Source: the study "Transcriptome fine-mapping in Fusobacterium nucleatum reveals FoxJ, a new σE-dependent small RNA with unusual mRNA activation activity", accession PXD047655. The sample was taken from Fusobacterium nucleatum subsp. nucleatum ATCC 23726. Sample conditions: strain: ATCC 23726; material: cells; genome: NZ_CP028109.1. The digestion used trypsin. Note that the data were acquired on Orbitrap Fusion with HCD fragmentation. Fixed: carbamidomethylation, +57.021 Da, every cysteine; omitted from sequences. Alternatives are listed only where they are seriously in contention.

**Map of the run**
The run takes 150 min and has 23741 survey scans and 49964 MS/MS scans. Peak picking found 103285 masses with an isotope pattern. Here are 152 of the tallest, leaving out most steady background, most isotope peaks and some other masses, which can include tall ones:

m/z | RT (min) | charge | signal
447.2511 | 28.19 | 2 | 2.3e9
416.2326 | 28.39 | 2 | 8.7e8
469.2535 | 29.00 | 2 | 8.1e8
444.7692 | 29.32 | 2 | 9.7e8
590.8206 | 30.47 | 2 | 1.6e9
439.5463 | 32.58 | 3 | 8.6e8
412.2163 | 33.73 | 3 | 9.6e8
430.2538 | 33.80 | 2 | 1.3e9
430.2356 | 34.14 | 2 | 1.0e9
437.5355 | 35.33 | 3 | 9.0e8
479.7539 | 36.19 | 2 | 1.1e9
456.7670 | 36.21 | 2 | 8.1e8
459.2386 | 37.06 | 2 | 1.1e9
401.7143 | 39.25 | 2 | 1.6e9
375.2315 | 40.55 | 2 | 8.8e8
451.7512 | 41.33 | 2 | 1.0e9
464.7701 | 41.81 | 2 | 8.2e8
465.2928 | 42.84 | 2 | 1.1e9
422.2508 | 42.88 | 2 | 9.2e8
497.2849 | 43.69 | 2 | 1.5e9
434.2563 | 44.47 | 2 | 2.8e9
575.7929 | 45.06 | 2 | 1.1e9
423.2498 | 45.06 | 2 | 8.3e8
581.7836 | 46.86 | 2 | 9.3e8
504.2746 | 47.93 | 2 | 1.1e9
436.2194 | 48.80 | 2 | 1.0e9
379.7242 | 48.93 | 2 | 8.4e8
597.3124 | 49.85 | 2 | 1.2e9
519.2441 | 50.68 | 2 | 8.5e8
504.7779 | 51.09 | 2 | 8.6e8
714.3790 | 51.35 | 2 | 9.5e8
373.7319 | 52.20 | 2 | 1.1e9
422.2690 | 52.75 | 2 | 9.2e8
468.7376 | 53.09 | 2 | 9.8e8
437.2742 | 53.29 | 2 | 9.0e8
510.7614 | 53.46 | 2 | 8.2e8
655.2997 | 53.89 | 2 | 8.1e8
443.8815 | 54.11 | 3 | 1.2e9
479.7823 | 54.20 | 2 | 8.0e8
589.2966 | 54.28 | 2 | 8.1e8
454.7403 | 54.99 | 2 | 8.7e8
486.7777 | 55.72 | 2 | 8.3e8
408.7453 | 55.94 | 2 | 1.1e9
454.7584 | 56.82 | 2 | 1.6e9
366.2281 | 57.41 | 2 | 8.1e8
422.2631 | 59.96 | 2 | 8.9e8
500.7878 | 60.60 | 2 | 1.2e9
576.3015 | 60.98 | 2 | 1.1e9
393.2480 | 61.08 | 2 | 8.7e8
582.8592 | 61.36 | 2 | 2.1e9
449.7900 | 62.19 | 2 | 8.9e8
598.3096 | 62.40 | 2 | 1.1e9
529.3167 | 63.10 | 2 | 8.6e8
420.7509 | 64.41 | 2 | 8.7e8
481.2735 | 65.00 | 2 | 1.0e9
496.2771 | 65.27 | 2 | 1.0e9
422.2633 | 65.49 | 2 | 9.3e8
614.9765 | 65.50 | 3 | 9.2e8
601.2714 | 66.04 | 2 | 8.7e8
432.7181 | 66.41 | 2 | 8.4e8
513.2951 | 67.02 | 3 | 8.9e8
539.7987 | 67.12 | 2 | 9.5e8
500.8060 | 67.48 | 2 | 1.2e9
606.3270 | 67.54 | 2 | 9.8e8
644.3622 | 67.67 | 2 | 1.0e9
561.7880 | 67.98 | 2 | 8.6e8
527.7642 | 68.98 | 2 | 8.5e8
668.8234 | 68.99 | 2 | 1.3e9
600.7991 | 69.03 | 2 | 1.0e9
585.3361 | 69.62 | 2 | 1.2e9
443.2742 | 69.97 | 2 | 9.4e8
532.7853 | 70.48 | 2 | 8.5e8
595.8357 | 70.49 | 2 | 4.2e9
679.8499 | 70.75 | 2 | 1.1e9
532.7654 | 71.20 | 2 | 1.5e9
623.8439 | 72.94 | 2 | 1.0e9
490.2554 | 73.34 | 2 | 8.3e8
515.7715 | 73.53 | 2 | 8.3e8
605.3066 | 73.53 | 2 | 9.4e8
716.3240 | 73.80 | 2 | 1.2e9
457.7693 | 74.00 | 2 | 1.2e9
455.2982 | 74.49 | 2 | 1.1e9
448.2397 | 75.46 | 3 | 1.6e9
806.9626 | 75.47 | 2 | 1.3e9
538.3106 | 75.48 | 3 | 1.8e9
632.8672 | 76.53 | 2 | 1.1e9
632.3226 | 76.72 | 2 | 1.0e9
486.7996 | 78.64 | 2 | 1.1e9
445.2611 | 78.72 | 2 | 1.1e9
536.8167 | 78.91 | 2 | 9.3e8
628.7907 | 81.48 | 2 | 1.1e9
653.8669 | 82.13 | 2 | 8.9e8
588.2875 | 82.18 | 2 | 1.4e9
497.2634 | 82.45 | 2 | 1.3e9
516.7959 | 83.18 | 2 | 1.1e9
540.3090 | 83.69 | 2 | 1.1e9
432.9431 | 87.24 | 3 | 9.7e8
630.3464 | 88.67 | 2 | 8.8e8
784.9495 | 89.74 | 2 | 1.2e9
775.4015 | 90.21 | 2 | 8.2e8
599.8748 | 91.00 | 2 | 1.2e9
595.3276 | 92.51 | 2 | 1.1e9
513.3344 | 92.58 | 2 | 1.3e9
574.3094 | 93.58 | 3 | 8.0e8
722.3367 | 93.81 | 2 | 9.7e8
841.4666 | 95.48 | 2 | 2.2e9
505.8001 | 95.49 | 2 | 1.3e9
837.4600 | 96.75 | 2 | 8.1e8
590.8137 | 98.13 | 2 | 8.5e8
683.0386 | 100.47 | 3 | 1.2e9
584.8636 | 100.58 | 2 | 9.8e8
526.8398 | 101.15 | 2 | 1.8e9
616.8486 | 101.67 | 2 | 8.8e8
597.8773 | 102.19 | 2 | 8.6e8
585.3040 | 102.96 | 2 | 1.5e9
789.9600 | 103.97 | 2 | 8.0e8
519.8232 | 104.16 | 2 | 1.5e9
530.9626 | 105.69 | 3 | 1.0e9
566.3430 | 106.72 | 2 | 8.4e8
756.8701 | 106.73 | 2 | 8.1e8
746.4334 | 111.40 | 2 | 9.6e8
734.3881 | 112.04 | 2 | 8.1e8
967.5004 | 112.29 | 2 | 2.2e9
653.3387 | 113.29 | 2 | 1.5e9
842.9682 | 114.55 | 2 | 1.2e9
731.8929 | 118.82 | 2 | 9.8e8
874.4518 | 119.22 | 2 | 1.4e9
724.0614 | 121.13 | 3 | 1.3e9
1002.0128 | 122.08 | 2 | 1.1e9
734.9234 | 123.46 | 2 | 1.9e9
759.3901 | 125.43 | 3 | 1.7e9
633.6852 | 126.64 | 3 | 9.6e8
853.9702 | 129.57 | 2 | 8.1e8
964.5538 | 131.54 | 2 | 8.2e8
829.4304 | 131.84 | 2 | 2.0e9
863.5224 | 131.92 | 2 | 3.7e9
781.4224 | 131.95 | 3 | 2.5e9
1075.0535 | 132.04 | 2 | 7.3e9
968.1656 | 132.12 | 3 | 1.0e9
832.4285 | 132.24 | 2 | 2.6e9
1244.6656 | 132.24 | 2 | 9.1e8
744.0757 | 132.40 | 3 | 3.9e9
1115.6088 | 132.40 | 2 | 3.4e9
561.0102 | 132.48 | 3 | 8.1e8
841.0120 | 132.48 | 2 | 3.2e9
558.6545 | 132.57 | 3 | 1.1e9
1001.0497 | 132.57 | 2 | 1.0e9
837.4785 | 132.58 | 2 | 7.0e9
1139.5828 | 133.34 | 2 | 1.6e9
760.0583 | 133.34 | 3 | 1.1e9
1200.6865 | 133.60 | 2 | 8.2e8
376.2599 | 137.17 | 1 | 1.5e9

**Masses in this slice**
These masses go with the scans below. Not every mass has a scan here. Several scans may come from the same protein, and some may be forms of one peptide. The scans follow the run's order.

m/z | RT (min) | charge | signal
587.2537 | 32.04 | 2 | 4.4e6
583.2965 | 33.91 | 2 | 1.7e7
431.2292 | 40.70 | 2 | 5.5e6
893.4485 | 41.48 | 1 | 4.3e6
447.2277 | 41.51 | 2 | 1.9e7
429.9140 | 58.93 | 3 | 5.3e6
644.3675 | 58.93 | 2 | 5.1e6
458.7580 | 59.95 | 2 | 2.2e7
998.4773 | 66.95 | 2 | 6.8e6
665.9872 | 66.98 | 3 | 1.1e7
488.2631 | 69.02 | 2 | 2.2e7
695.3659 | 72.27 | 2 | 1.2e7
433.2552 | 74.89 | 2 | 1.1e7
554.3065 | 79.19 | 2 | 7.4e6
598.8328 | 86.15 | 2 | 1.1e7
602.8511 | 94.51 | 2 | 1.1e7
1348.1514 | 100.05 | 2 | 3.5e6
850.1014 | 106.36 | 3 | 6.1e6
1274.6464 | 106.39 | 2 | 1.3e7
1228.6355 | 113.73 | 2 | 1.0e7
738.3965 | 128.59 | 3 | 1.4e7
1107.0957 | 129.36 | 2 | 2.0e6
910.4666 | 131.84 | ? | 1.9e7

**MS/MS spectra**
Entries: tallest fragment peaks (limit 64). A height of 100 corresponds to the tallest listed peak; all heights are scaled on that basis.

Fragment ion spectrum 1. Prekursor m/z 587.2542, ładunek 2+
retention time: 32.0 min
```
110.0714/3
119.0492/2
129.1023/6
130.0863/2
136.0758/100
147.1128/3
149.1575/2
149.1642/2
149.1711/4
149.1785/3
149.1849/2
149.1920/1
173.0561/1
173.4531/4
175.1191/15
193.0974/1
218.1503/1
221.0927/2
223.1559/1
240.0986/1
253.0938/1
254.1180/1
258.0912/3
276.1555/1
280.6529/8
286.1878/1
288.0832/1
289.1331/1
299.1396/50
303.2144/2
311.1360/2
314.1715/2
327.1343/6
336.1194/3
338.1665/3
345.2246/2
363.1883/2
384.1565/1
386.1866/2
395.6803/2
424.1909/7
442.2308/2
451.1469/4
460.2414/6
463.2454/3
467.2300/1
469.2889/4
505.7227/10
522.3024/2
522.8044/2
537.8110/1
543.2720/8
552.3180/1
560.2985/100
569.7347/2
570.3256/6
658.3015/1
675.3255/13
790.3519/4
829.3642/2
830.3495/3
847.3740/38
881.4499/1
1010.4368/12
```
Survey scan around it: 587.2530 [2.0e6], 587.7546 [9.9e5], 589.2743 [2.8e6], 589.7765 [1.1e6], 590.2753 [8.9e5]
Leading candidate: YYGDDPCKR - secure, 99%
Identified fragments:
immonium Y: 136.08
int GD: 173.06
y1: 175.12
int YG-CO: 193.10
int YG: 221.09
int PC: 258.09
y4^2: 280.65
y2-NH3: 286.19
int GDD: 288.08
int CK: 289.13
a2: 299.14
y2: 303.21
b2: 327.13
int YGD: 336.12
y5^2: 338.17
b3: 384.16
int PCK: 386.19
y6^2: 395.68
y7^2: 424.19
int YGDD: 451.15
y3: 463.25
y8^2: 505.72
y4-NH3: 543.27
y4: 560.30
y5-NH3: 658.30
y5: 675.33
y6: 790.35
y7-H2O: 829.36
y7-NH3: 830.35
y7: 847.37
y8: 1010.44

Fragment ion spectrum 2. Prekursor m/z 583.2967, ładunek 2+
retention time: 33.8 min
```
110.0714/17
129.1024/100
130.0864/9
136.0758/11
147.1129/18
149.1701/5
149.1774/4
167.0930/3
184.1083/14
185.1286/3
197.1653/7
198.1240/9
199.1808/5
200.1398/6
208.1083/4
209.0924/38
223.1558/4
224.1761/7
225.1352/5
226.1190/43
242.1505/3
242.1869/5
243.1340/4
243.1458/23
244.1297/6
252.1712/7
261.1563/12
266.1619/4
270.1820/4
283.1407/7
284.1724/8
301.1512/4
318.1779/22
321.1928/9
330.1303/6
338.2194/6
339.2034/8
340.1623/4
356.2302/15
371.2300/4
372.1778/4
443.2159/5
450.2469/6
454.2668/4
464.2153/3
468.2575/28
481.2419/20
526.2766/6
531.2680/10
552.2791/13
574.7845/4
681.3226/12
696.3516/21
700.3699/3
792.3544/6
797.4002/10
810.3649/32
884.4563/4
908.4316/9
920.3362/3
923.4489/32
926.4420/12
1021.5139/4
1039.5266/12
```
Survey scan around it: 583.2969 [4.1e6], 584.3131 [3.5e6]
Leading candidate: NKIEEAYGNK - secure, 99%
Identified fragments:
y1-H2O: 129.10
y1-NH3: 130.09
immonium Y: 136.08
y1: 147.11
b2-H2O: 225.14
b2-NH3: 226.12
int KI: 242.19
int IE: 243.13
b2: 243.15
y2-NH3: 244.13
y2: 261.16
y3-NH3: 301.15
y3: 318.18
int EEA: 330.13
b3-H2O: 338.22
b3-NH3: 339.20
b3: 356.23
int KIE: 371.23
int IEE: 372.18
int IEEA: 443.22
y4-NH3: 464.22
y4: 481.24
y9^2: 526.28
y5: 552.28
p-NH3^2: 574.78
y6: 681.32
y7-H2O: 792.35
y7: 810.36
y8: 923.45

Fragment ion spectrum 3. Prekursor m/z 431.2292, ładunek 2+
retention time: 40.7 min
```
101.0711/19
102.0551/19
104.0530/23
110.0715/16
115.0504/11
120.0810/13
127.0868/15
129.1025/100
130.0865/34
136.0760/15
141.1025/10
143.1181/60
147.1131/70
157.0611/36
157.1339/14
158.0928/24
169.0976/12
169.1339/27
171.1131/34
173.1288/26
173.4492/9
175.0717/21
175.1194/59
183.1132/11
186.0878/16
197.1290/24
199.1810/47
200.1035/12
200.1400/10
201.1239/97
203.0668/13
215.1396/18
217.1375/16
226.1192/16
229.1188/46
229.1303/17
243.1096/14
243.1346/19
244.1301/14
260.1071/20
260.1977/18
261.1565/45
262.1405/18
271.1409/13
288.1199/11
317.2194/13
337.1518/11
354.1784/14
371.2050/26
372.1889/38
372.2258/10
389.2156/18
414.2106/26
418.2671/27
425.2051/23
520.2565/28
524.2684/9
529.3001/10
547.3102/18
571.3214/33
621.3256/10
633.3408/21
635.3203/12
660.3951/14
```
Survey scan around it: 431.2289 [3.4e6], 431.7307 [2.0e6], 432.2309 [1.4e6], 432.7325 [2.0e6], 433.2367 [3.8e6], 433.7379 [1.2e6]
Leading candidate: VELMQNK - secure, 99%
Identified fragments:
immonium Q: 101.07
immonium E: 102.06
immonium M: 104.05
y1-H2O: 129.10
y1-NH3: 130.09
y1: 147.11
a2: 201.12
b2: 229.12
y2-NH3: 244.13
y2: 261.16
y3-H2O: 371.21
y3-NH3: 372.19
y3: 389.22
y4: 520.26
y5: 633.34
Probable second peptide in the scan: SDIETGIK/2 at m/z 431.73, with b2 203.07, y2 260.20, y3 317.22, y4 418.27, y5 547.31, y6 660.40

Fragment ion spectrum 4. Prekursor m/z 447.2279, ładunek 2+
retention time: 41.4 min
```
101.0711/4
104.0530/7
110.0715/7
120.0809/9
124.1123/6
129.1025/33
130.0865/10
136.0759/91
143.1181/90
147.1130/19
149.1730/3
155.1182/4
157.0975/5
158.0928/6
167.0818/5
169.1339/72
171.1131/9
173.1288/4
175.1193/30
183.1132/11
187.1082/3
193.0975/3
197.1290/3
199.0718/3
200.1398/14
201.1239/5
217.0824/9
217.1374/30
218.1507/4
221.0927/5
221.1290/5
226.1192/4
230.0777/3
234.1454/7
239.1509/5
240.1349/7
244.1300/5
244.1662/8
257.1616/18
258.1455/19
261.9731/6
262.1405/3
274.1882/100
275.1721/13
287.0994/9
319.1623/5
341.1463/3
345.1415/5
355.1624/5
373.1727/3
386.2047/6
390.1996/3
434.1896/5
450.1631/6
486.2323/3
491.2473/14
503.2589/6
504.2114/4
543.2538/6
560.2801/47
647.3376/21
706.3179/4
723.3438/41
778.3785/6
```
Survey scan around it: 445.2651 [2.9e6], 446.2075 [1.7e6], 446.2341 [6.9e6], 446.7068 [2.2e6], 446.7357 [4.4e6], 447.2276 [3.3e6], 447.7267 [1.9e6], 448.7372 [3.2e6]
Leading candidate: GIYGNDVR - secure, 98%
Identified fragments:
immonium Y: 136.08
a2: 143.12
y1-NH3: 158.09
b2: 171.11
y1: 175.12
int YG-CO: 193.10
int YG: 221.09
int ND: 230.08
y2-NH3: 257.16
y2: 274.19
int GND: 287.10
int YGND: 450.16
y4-NH3: 486.23
y4: 503.26
y5-NH3: 543.25
y5: 560.28
y6-NH3: 706.32
y6: 723.34

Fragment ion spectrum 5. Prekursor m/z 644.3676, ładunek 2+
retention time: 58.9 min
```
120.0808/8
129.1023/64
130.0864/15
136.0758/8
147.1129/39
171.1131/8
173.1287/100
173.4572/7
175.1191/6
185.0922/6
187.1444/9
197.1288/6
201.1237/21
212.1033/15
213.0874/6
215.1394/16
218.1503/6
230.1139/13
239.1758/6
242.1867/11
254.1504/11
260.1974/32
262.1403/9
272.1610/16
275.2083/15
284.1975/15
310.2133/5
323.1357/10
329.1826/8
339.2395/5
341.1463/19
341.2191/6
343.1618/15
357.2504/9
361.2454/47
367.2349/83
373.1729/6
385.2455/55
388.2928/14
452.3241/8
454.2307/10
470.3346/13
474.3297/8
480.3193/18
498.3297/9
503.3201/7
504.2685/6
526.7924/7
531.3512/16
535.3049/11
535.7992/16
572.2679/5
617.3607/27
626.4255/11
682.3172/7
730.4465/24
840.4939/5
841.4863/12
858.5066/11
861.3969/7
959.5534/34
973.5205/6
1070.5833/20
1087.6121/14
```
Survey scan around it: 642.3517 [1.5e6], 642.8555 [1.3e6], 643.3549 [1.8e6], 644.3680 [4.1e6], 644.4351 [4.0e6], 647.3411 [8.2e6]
Leading candidate: SIQTQINDLKK - secure, 99%
Identified fragments:
y1-H2O: 129.10
y1-NH3: 130.09
y1: 147.11
a2: 173.13
b2: 201.12
y2: 275.21
b3: 329.18
int IND: 343.16
y3: 388.29
y4: 503.32
y9-H2O^2: 535.30
y9-NH3^2: 535.80
y5: 617.36
y6: 730.45
y7-H2O: 840.49
y7-NH3: 841.49
y7: 858.51
y8: 959.55
y9-NH3: 1070.58
y9: 1087.61

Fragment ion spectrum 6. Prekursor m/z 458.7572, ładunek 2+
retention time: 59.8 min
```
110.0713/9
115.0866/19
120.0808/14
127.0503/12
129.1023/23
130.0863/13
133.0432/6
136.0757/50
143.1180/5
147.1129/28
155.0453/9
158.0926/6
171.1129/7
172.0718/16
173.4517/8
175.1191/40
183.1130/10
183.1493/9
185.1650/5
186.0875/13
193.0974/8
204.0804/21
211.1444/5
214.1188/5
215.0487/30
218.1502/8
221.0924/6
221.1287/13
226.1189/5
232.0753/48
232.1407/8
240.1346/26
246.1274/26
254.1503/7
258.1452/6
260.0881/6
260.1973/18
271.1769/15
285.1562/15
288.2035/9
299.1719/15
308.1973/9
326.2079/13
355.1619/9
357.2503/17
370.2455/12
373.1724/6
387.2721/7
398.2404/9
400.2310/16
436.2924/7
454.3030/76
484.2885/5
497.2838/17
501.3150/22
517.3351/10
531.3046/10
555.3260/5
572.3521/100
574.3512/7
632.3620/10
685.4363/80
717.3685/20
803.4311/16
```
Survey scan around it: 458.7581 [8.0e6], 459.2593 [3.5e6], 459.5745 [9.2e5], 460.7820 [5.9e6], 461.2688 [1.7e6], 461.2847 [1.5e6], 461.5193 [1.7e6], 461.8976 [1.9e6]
Leading candidate: ACIANVIR - secure, 99%
Identified fragments:
immonium C(cam): 133.04
y1-NH3: 158.09
y1: 175.12
a2: 204.08
b2: 232.08
y2-NH3: 271.18
int ANV: 285.16
y2: 288.20
int IAN: 299.17
y3-NH3: 370.25
y3: 387.27
int IANV: 398.24
y4-NH3: 484.29
y4: 501.32
y5-NH3: 555.33
y5: 572.35
y6: 685.44

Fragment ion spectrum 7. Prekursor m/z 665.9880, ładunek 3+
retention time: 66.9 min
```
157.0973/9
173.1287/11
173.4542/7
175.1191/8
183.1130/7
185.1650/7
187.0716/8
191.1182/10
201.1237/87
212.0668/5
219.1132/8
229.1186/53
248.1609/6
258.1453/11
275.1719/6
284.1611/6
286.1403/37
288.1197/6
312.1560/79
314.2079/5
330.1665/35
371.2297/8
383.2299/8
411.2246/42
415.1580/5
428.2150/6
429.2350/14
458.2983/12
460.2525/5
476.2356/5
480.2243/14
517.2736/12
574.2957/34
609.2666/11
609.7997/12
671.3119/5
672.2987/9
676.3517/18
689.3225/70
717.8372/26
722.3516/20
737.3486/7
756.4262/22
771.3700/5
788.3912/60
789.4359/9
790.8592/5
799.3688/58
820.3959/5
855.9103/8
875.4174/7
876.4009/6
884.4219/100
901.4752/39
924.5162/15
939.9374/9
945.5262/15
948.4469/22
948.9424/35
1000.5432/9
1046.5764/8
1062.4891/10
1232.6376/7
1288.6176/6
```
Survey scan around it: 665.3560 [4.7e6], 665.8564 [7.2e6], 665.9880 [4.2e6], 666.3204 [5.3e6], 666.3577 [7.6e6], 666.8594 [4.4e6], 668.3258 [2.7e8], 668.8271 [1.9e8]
Leading candidate: VEGLYSERNPELEMSSR - secure, 99%
Identified fragments:
y1: 175.12
int EG: 187.07
a2: 201.12
b2: 229.12
a3: 258.15
b3: 286.14
y4: 480.22
y5: 609.27
y10^2: 609.80
y12^2: 717.84
y6: 722.35
y13-NH3^2: 790.86
y13^2: 799.37
y14^2: 855.91
y15-H2O^2: 875.42
y15^2: 884.42
y16-H2O^2: 939.94
y8: 948.45
y16^2: 948.94
y9: 1062.49
Probable second peptide in the scan: DLTVIVDGGGQQK/2 at m/z 665.36, with y2 275.17, b3 330.17, b4 429.24, y4 460.25, y5 517.27, y6 574.30, y7 689.32, y8 788.39, y9 901.48, y10 1000.54

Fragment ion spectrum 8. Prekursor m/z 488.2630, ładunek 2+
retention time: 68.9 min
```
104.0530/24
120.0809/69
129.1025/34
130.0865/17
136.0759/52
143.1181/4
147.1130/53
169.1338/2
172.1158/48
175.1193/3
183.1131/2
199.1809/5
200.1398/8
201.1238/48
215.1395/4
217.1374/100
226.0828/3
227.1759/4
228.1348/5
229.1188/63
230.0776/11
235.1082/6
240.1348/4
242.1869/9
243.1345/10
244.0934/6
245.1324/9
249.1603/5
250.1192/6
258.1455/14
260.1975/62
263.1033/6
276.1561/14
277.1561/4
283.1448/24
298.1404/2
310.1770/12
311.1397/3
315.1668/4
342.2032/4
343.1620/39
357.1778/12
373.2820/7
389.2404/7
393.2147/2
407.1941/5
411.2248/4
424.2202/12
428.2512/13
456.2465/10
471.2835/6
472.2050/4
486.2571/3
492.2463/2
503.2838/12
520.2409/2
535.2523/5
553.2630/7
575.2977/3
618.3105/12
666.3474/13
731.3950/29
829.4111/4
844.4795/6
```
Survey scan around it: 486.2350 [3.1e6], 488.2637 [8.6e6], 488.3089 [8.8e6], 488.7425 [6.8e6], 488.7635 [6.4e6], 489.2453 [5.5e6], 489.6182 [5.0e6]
Leading candidate: MILDNIEK - secure, 99%
Identified fragments:
immonium M: 104.05
y1-H2O: 129.10
y1-NH3: 130.09
y1: 147.11
a2: 217.14
b2: 245.13
y2-H2O: 258.15
y2: 276.16
int ILD: 342.20
int LDN: 343.16
int NIE: 357.18
y3: 389.24
int ILDN: 456.25
int DNIE: 472.21
y4-NH3: 486.26
y4: 503.28
y5: 618.31
y6: 731.40
b7: 829.41
y7: 844.48

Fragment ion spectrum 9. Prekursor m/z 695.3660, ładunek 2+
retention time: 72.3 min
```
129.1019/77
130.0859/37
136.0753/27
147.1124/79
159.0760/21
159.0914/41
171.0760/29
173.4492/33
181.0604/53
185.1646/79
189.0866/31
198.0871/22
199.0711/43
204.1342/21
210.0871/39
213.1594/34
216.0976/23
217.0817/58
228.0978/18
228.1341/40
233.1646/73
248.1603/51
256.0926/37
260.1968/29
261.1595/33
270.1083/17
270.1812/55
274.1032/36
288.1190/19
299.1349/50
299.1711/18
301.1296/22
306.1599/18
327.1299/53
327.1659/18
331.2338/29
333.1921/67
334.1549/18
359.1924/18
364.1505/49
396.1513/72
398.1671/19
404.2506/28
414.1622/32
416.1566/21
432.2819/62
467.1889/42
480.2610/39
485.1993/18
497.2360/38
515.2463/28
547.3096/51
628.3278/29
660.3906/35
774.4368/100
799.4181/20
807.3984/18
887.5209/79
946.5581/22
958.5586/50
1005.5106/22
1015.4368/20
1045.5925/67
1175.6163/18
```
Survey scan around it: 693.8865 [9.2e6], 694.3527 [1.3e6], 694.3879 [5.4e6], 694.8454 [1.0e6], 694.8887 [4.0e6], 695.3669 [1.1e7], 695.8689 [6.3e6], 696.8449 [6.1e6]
Leading candidate: ESGASAINIDTAIK - secure, 99%
Identified fragments:
y1-H2O: 129.10
y1-NH3: 130.09
y1: 147.11
a2: 189.09
int SGA-H2O: 198.09
b2-H2O: 199.07
int SGA: 216.10
b2: 217.08
b3-H2O: 256.09
y2: 260.20
int DTA-H2O: 270.11
b3: 274.10
int DTA: 288.12
int AIN: 299.17
b4-H2O: 327.13
y3: 331.23
b5-H2O: 414.16
y4: 432.28
b6-H2O: 485.20
y5: 547.31
y6: 660.39
y7: 774.44
y8: 887.52
y9: 958.56
y10: 1045.59

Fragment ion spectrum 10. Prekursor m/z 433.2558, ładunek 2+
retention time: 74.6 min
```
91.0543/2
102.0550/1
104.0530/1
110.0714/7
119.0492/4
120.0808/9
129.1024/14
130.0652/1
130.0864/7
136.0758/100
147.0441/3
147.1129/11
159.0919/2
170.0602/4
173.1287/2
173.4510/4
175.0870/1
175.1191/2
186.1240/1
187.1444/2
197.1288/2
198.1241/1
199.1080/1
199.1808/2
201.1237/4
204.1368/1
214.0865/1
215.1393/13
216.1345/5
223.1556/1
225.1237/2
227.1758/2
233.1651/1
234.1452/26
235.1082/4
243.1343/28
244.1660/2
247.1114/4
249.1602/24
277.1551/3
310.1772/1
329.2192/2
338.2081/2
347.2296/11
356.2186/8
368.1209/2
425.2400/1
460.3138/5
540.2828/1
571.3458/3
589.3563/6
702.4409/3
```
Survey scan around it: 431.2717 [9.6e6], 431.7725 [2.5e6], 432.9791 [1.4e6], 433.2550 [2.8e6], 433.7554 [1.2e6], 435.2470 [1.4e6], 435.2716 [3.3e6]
Leading candidate: YLELLSK - secure, 98%
Identified fragments:
immonium E: 102.06
y1-H2O: 129.10
y1-NH3: 130.09
immonium Y: 136.08
y1: 147.11
int LS-CO: 173.13
int LL-CO: 199.18
int LS: 201.12
int LE-CO: 215.14
y2-H2O: 216.13
int LE-H2O: 225.12
int LL: 227.18
y2: 234.15
int LE: 243.13
a2: 249.16
b2: 277.16
y3-H2O: 329.22
int LEL-H2O: 338.21
y3: 347.23
int LEL: 356.22
y4: 460.31
y5-H2O: 571.35
y5: 589.36
y6: 702.44

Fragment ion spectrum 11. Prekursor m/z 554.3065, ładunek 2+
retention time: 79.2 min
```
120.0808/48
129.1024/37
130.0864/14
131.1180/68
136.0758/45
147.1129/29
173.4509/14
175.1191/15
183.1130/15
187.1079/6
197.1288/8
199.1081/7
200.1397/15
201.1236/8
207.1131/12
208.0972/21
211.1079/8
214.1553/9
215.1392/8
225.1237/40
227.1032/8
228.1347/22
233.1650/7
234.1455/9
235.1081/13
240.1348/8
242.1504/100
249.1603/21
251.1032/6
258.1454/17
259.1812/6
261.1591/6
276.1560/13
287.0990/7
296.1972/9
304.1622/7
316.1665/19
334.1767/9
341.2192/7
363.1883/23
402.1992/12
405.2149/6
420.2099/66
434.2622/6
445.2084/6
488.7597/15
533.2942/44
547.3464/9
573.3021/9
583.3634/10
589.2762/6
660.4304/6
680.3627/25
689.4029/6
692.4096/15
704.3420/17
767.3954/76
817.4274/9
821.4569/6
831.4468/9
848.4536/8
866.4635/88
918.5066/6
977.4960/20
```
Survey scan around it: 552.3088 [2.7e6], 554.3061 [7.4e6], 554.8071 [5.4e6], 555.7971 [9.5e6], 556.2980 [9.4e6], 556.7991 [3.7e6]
Leading candidate: LQVSFLGSEK - secure, 99%
Identified fragments:
immonium F: 120.08
y1-H2O: 129.10
y1-NH3: 130.09
y1: 147.11
int VS: 187.11
int QV-CO: 200.14
int SF-CO: 207.11
a2: 214.16
b2-NH3: 225.12
int QV: 228.13
int FL-CO: 233.17
int SF: 235.11
b2: 242.15
y2-H2O: 258.15
int FL: 261.16
y2: 276.16
int VSF-H2O: 316.17
int VSF: 334.18
b3: 341.22
y3: 363.19
y4-H2O: 402.20
int SFLG: 405.21
y4: 420.21
y9-H2O^2: 488.76
y5: 533.29
y6: 680.36
y7: 767.40
y8-H2O: 848.45
y8: 866.46
y9-NH3: 977.50
Probable second peptide in the scan: DGNYIISISK/2 at m/z 555.30, with y2 234.15, b3 287.10, y4 434.26, y5 547.35, y6 660.43

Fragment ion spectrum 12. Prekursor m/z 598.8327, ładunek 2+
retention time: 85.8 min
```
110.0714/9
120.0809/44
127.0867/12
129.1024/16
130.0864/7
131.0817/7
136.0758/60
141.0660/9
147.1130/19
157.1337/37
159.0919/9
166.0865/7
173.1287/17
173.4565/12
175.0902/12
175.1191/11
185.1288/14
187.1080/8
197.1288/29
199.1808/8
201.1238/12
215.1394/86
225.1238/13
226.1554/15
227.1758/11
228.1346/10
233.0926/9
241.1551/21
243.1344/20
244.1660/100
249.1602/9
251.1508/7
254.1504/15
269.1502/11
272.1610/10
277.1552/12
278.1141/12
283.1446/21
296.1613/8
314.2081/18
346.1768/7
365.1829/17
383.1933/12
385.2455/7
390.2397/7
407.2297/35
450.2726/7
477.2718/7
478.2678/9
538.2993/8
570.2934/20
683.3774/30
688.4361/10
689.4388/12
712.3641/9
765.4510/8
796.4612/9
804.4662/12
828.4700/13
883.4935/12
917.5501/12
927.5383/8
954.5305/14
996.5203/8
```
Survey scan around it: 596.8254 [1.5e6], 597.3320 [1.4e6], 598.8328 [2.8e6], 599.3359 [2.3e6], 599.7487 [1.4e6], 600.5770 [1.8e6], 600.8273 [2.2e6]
Leading candidate: ELASIIYYPK - secure, 99%
Identified fragments:
y1-H2O: 129.10
y1-NH3: 130.09
immonium Y: 136.08
y1: 147.11
int LA-CO: 157.13
int SI-CO: 173.13
int LA: 185.13
int II-CO: 199.18
int SI: 201.12
a2: 215.14
b2-H2O: 225.12
y2-H2O: 226.16
int II: 227.18
b2: 243.13
y2: 244.17
int IY-CO: 249.16
int LAS-H2O: 254.15
int LAS: 272.16
int IY: 277.16
b3-H2O: 296.16
int SII: 314.21
b4-H2O: 383.19
int LASI: 385.25
int IIY: 390.24
y3: 407.23
int SIIY: 477.27
y4: 570.29
y5: 683.38
y6: 796.46
y7: 883.49
y8: 954.53

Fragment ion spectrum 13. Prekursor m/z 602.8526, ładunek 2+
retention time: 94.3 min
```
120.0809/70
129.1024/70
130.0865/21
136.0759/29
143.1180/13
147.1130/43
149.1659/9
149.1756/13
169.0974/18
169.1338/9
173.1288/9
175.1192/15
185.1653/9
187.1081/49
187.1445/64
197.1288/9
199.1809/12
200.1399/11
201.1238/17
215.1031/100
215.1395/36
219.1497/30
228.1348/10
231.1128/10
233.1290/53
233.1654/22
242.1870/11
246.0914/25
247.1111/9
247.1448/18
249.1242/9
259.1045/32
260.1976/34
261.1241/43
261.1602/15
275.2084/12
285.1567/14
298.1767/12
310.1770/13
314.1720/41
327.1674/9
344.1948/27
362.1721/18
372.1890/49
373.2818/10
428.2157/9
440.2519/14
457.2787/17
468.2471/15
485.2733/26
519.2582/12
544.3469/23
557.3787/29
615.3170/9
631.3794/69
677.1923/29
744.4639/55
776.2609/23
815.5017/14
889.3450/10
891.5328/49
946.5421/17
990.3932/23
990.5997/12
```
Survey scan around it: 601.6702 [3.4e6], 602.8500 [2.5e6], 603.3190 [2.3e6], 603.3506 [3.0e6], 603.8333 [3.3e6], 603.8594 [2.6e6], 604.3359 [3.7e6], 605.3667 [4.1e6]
Leading candidate: VDVFLSGNIIK - secure, 99%
Identified fragments:
immonium F: 120.08
y1-H2O: 129.10
y1-NH3: 130.09
y1: 147.11
a2: 187.11
b2: 215.10
y2-H2O: 242.19
int SGN: 259.10
y2: 260.20
int GNI: 285.16
b3: 314.17
int DVF: 362.17
int LSGN: 372.19
y3: 373.28
y5: 544.35
y6: 631.38
y7: 744.46
y8: 891.53
y9: 990.60

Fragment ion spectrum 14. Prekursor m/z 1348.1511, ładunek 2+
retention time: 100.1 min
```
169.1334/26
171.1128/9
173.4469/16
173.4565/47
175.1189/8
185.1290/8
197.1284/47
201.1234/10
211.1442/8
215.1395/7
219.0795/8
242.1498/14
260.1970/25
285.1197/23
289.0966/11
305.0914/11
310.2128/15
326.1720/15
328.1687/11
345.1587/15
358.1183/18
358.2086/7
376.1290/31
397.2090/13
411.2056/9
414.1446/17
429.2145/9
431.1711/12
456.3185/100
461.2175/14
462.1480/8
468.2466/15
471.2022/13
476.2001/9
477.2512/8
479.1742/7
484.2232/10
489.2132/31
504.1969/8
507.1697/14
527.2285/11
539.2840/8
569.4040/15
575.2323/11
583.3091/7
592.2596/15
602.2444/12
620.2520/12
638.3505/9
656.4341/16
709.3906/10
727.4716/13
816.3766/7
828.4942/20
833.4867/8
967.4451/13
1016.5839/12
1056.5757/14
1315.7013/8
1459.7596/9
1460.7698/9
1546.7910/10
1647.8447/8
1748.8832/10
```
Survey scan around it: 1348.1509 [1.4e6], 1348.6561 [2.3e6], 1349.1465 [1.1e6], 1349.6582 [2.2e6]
Leading candidate: MSGCALPVMTTSGSGNQGMTASLPVIK - secure, 99%
Identified fragments:
b2: 219.08
y2: 260.20
int GCA: 289.10
int SGC: 305.09
int LPV: 310.21
int PVM: 328.17
int CAL: 345.16
int SGCA: 376.13
int PVMT: 429.21
int NQGM: 431.17
y4: 456.32
a5: 479.17
b5: 507.17
y5: 569.40
a6: 592.26
b6-H2O: 602.24
b6: 620.25
y6: 656.43
y7: 727.47
b8: 816.38
y10: 1016.58
y13: 1315.70
y15: 1459.76
y15 M+1: 1460.77
y16: 1546.79
y17: 1647.84
y18: 1748.88

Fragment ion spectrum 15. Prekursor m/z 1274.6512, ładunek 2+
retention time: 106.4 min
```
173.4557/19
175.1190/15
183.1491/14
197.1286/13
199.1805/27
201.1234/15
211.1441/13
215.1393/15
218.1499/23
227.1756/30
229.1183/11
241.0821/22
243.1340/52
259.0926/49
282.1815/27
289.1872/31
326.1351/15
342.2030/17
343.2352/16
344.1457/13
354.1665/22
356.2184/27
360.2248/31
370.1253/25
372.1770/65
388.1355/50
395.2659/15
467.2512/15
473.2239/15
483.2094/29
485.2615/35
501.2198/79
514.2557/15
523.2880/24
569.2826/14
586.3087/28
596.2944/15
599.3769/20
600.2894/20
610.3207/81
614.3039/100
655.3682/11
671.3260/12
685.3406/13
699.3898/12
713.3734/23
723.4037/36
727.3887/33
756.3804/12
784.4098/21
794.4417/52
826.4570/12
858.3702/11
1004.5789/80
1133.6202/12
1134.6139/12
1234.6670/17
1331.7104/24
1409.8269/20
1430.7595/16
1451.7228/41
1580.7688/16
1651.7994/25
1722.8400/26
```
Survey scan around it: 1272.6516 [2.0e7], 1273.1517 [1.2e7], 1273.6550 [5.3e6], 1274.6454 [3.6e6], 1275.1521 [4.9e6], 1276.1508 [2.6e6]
Leading candidate: ILEEEIVAAEGCTEPIALSYAAAK - secure, 99%
Identified fragments:
int PI-CO: 183.15
a2: 199.18
y2-NH3: 201.12
int PI: 211.14
int LE-CO: 215.14
y2: 218.15
b2: 227.18
int EE-H2O: 241.08
int LE: 243.13
int EE: 259.09
int PIA: 282.18
y3: 289.19
int EIV: 342.20
int LEE-H2O: 354.17
b3: 356.22
y4: 360.22
int EEE-H2O: 370.13
int LEE: 372.18
int EEE: 388.14
int PIAL: 395.27
b4-H2O: 467.25
b4: 485.26
int LEEE: 501.22
y5: 523.29
a5: 586.31
b5-H2O: 596.29
y6: 610.32
b5: 614.30
a6: 699.39
y7: 723.40
b6: 727.39
y8: 794.44
b7: 826.46
y10: 1004.58
y11: 1133.62
y11 M+1: 1134.61
y12: 1234.67
y14: 1451.72
y15: 1580.77
y16: 1651.80
y17: 1722.84

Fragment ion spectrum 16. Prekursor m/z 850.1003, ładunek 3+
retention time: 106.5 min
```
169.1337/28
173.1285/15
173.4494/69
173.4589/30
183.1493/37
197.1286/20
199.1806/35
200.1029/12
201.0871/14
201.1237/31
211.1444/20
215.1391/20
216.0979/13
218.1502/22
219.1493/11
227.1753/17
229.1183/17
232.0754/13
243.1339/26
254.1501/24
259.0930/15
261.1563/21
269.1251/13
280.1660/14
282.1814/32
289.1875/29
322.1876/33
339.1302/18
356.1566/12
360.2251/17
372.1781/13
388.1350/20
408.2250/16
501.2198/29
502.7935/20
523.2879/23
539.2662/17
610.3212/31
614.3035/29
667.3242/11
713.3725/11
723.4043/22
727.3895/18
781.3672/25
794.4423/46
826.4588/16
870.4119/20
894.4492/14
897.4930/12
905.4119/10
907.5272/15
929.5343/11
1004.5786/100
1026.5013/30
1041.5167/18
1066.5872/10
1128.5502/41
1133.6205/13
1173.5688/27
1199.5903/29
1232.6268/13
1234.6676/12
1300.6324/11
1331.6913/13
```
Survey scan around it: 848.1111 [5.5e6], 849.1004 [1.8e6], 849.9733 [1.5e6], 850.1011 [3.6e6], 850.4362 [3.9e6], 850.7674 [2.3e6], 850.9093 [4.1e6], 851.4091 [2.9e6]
The same neutral mass as scan 15, at another charge and at about the same time. The peaks in common include that scan's y4, y5, y6, y7, y8, y10, y11 and y12.
Leading candidate: ILEEEIVAAEGCTEPIALSYAAAK - secure, 99%
Identified fragments:
a2: 199.18
y2-NH3: 201.12
y2: 218.15
b2: 227.18
int PIA: 282.18
y3: 289.19
y4: 360.23
int LEE: 372.18
int EEE: 388.14
int LEEE: 501.22
y10^2: 502.79
y5: 523.29
y6: 610.32
b5: 614.30
y7: 723.40
b6: 727.39
y8: 794.44
b7: 826.46
b8: 897.49
y9: 907.53
y10: 1004.58
y11: 1133.62
y12: 1234.67

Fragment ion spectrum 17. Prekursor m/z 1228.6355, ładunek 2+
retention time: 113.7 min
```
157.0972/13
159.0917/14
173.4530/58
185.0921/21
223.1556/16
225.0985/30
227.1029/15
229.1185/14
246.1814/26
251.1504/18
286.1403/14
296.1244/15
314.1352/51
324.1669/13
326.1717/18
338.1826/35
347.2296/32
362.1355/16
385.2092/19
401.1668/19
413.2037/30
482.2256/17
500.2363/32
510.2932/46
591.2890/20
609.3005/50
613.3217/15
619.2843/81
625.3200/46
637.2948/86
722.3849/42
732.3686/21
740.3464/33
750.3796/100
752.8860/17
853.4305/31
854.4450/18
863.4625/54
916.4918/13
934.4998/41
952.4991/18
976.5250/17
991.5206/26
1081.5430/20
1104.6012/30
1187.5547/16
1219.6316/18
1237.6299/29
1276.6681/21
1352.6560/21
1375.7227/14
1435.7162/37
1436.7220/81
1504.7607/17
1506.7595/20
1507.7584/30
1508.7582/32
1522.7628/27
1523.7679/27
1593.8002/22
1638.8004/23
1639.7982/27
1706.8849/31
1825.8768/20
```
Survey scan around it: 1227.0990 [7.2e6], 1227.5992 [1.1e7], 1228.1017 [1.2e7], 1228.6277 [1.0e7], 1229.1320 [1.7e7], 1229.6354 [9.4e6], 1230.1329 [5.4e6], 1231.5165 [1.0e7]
Leading candidate: not identified

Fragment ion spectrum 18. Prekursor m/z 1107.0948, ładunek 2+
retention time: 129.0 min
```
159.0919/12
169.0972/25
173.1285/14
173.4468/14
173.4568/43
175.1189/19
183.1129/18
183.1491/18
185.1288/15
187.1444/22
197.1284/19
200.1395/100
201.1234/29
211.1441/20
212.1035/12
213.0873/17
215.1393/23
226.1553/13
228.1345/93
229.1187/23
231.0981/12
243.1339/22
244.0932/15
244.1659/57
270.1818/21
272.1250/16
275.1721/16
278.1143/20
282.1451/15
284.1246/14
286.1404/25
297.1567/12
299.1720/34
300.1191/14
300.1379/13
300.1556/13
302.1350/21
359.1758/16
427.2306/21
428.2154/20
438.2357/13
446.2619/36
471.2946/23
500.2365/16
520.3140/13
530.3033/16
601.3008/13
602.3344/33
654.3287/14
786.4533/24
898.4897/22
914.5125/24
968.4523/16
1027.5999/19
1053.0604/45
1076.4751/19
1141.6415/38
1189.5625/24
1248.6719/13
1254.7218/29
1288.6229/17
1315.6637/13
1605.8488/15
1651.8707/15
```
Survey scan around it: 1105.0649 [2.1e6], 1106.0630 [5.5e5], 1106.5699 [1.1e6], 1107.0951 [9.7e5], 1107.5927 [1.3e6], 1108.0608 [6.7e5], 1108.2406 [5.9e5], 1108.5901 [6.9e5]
Leading candidate: NIAETSTEIINLQAIMNLPK - secure, 99%
Identified fragments:
a2: 200.14
y2-H2O: 226.16
b2: 228.13
y2: 244.17
b3-NH3: 282.15
int AET-H2O: 284.12
b3: 299.17
int AET: 302.14
int IMN: 359.18
int NLQA: 427.23
b4: 428.22
y4: 471.29
y5: 602.33
y7: 786.45
y8: 914.51
y9: 1027.60
y10: 1141.64
y11: 1254.72

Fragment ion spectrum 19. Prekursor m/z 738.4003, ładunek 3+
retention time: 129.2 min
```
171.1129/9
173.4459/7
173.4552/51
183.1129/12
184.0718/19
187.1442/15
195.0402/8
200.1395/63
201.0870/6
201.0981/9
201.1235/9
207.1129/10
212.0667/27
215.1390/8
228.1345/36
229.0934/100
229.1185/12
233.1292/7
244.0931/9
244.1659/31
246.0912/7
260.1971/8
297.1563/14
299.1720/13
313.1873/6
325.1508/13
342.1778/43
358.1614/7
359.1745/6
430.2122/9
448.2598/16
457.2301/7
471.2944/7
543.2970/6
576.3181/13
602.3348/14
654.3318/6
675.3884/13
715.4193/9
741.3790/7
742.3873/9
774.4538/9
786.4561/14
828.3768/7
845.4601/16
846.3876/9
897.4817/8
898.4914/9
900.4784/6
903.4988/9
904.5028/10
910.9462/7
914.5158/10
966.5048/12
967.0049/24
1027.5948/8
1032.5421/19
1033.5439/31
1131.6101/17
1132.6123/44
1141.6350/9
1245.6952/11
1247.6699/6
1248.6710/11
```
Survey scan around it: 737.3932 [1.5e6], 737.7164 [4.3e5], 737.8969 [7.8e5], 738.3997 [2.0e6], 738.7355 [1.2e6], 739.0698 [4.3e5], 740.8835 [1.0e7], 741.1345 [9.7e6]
Same neutral mass as scan 18, in a different charge state and at about the same time. Recurring here: scan 18's b3, y2, y4, y5, y7, y8, y9 and y10.
Leading candidate: NIAETSTEIINLQAIMNLPK - secure, 99%
Identified fragments:
a2: 200.14
b2: 228.13
y2: 244.17
b3: 299.17
int LQA: 313.19
int IMN: 359.17
int AIMN: 430.21
y4: 471.29
y5: 602.33
y6: 715.42
y7: 786.46
b8-H2O: 828.38
b8: 846.39
y8-NH3: 897.48
y8: 914.52
y9: 1027.59
y10: 1141.64

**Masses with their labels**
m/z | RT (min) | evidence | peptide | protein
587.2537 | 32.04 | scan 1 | YYGDDPCKR | fbp
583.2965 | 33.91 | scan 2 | NKIEEAYGNK | fbp
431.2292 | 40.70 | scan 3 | VELMQNK | fbp
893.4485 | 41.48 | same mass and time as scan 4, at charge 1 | GIYGNDVR | FN1147
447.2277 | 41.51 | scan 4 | GIYGNDVR | FN1147
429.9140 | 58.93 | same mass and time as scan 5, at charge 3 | SIQTQINDLKK | fbp
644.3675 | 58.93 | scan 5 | SIQTQINDLKK | fbp
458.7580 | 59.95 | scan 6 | ACIANVIR | fbp
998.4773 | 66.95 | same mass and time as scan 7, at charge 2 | VEGLYSERNPELEMSSR | fbp
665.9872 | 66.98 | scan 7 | VEGLYSERNPELEMSSR | fbp
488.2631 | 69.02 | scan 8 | MILDNIEK | FN1147
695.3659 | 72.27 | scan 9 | ESGASAINIDTAIK | Transport energizing protein, ExbD/TolR family (D5RCU4)
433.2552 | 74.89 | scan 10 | YLELLSK | fbp
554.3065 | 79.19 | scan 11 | LQVSFLGSEK | a variant or close relative of fbp
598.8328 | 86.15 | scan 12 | ELASIIYYPK | fbp
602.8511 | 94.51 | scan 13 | VDVFLSGNIIK | FN1147
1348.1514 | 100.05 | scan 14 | MSGCALPVMTTSGSGNQGMTASLPVIK | FN1147
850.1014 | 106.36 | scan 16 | ILEEEIVAAEGCTEPIALSYAAAK | FN1147
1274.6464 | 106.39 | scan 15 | ILEEEIVAAEGCTEPIALSYAAAK | FN1147
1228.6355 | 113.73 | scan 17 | unassigned | -
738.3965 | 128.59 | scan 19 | NIAETSTEIINLQAIMNLPK | fbp
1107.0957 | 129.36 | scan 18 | NIAETSTEIINLQAIMNLPK | fbp
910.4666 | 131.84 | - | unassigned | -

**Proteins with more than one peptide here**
- Scans 1, 2, 3, 5, 6, 7, 10, 11, 12, 18 and 19: 10 peptides of Fructose-1,6-bisphosphatase class 3 (fbp, Q8RFB5) or of its close relatives.
- Scans 4, 8, 13, 14, 15 and 16: 5 peptides of UPF0597 protein FN1147 (FN1147, Q8REF9). These scans cover residues 11-34, 46-56, 224-239 and 254-280 of its 427 residues.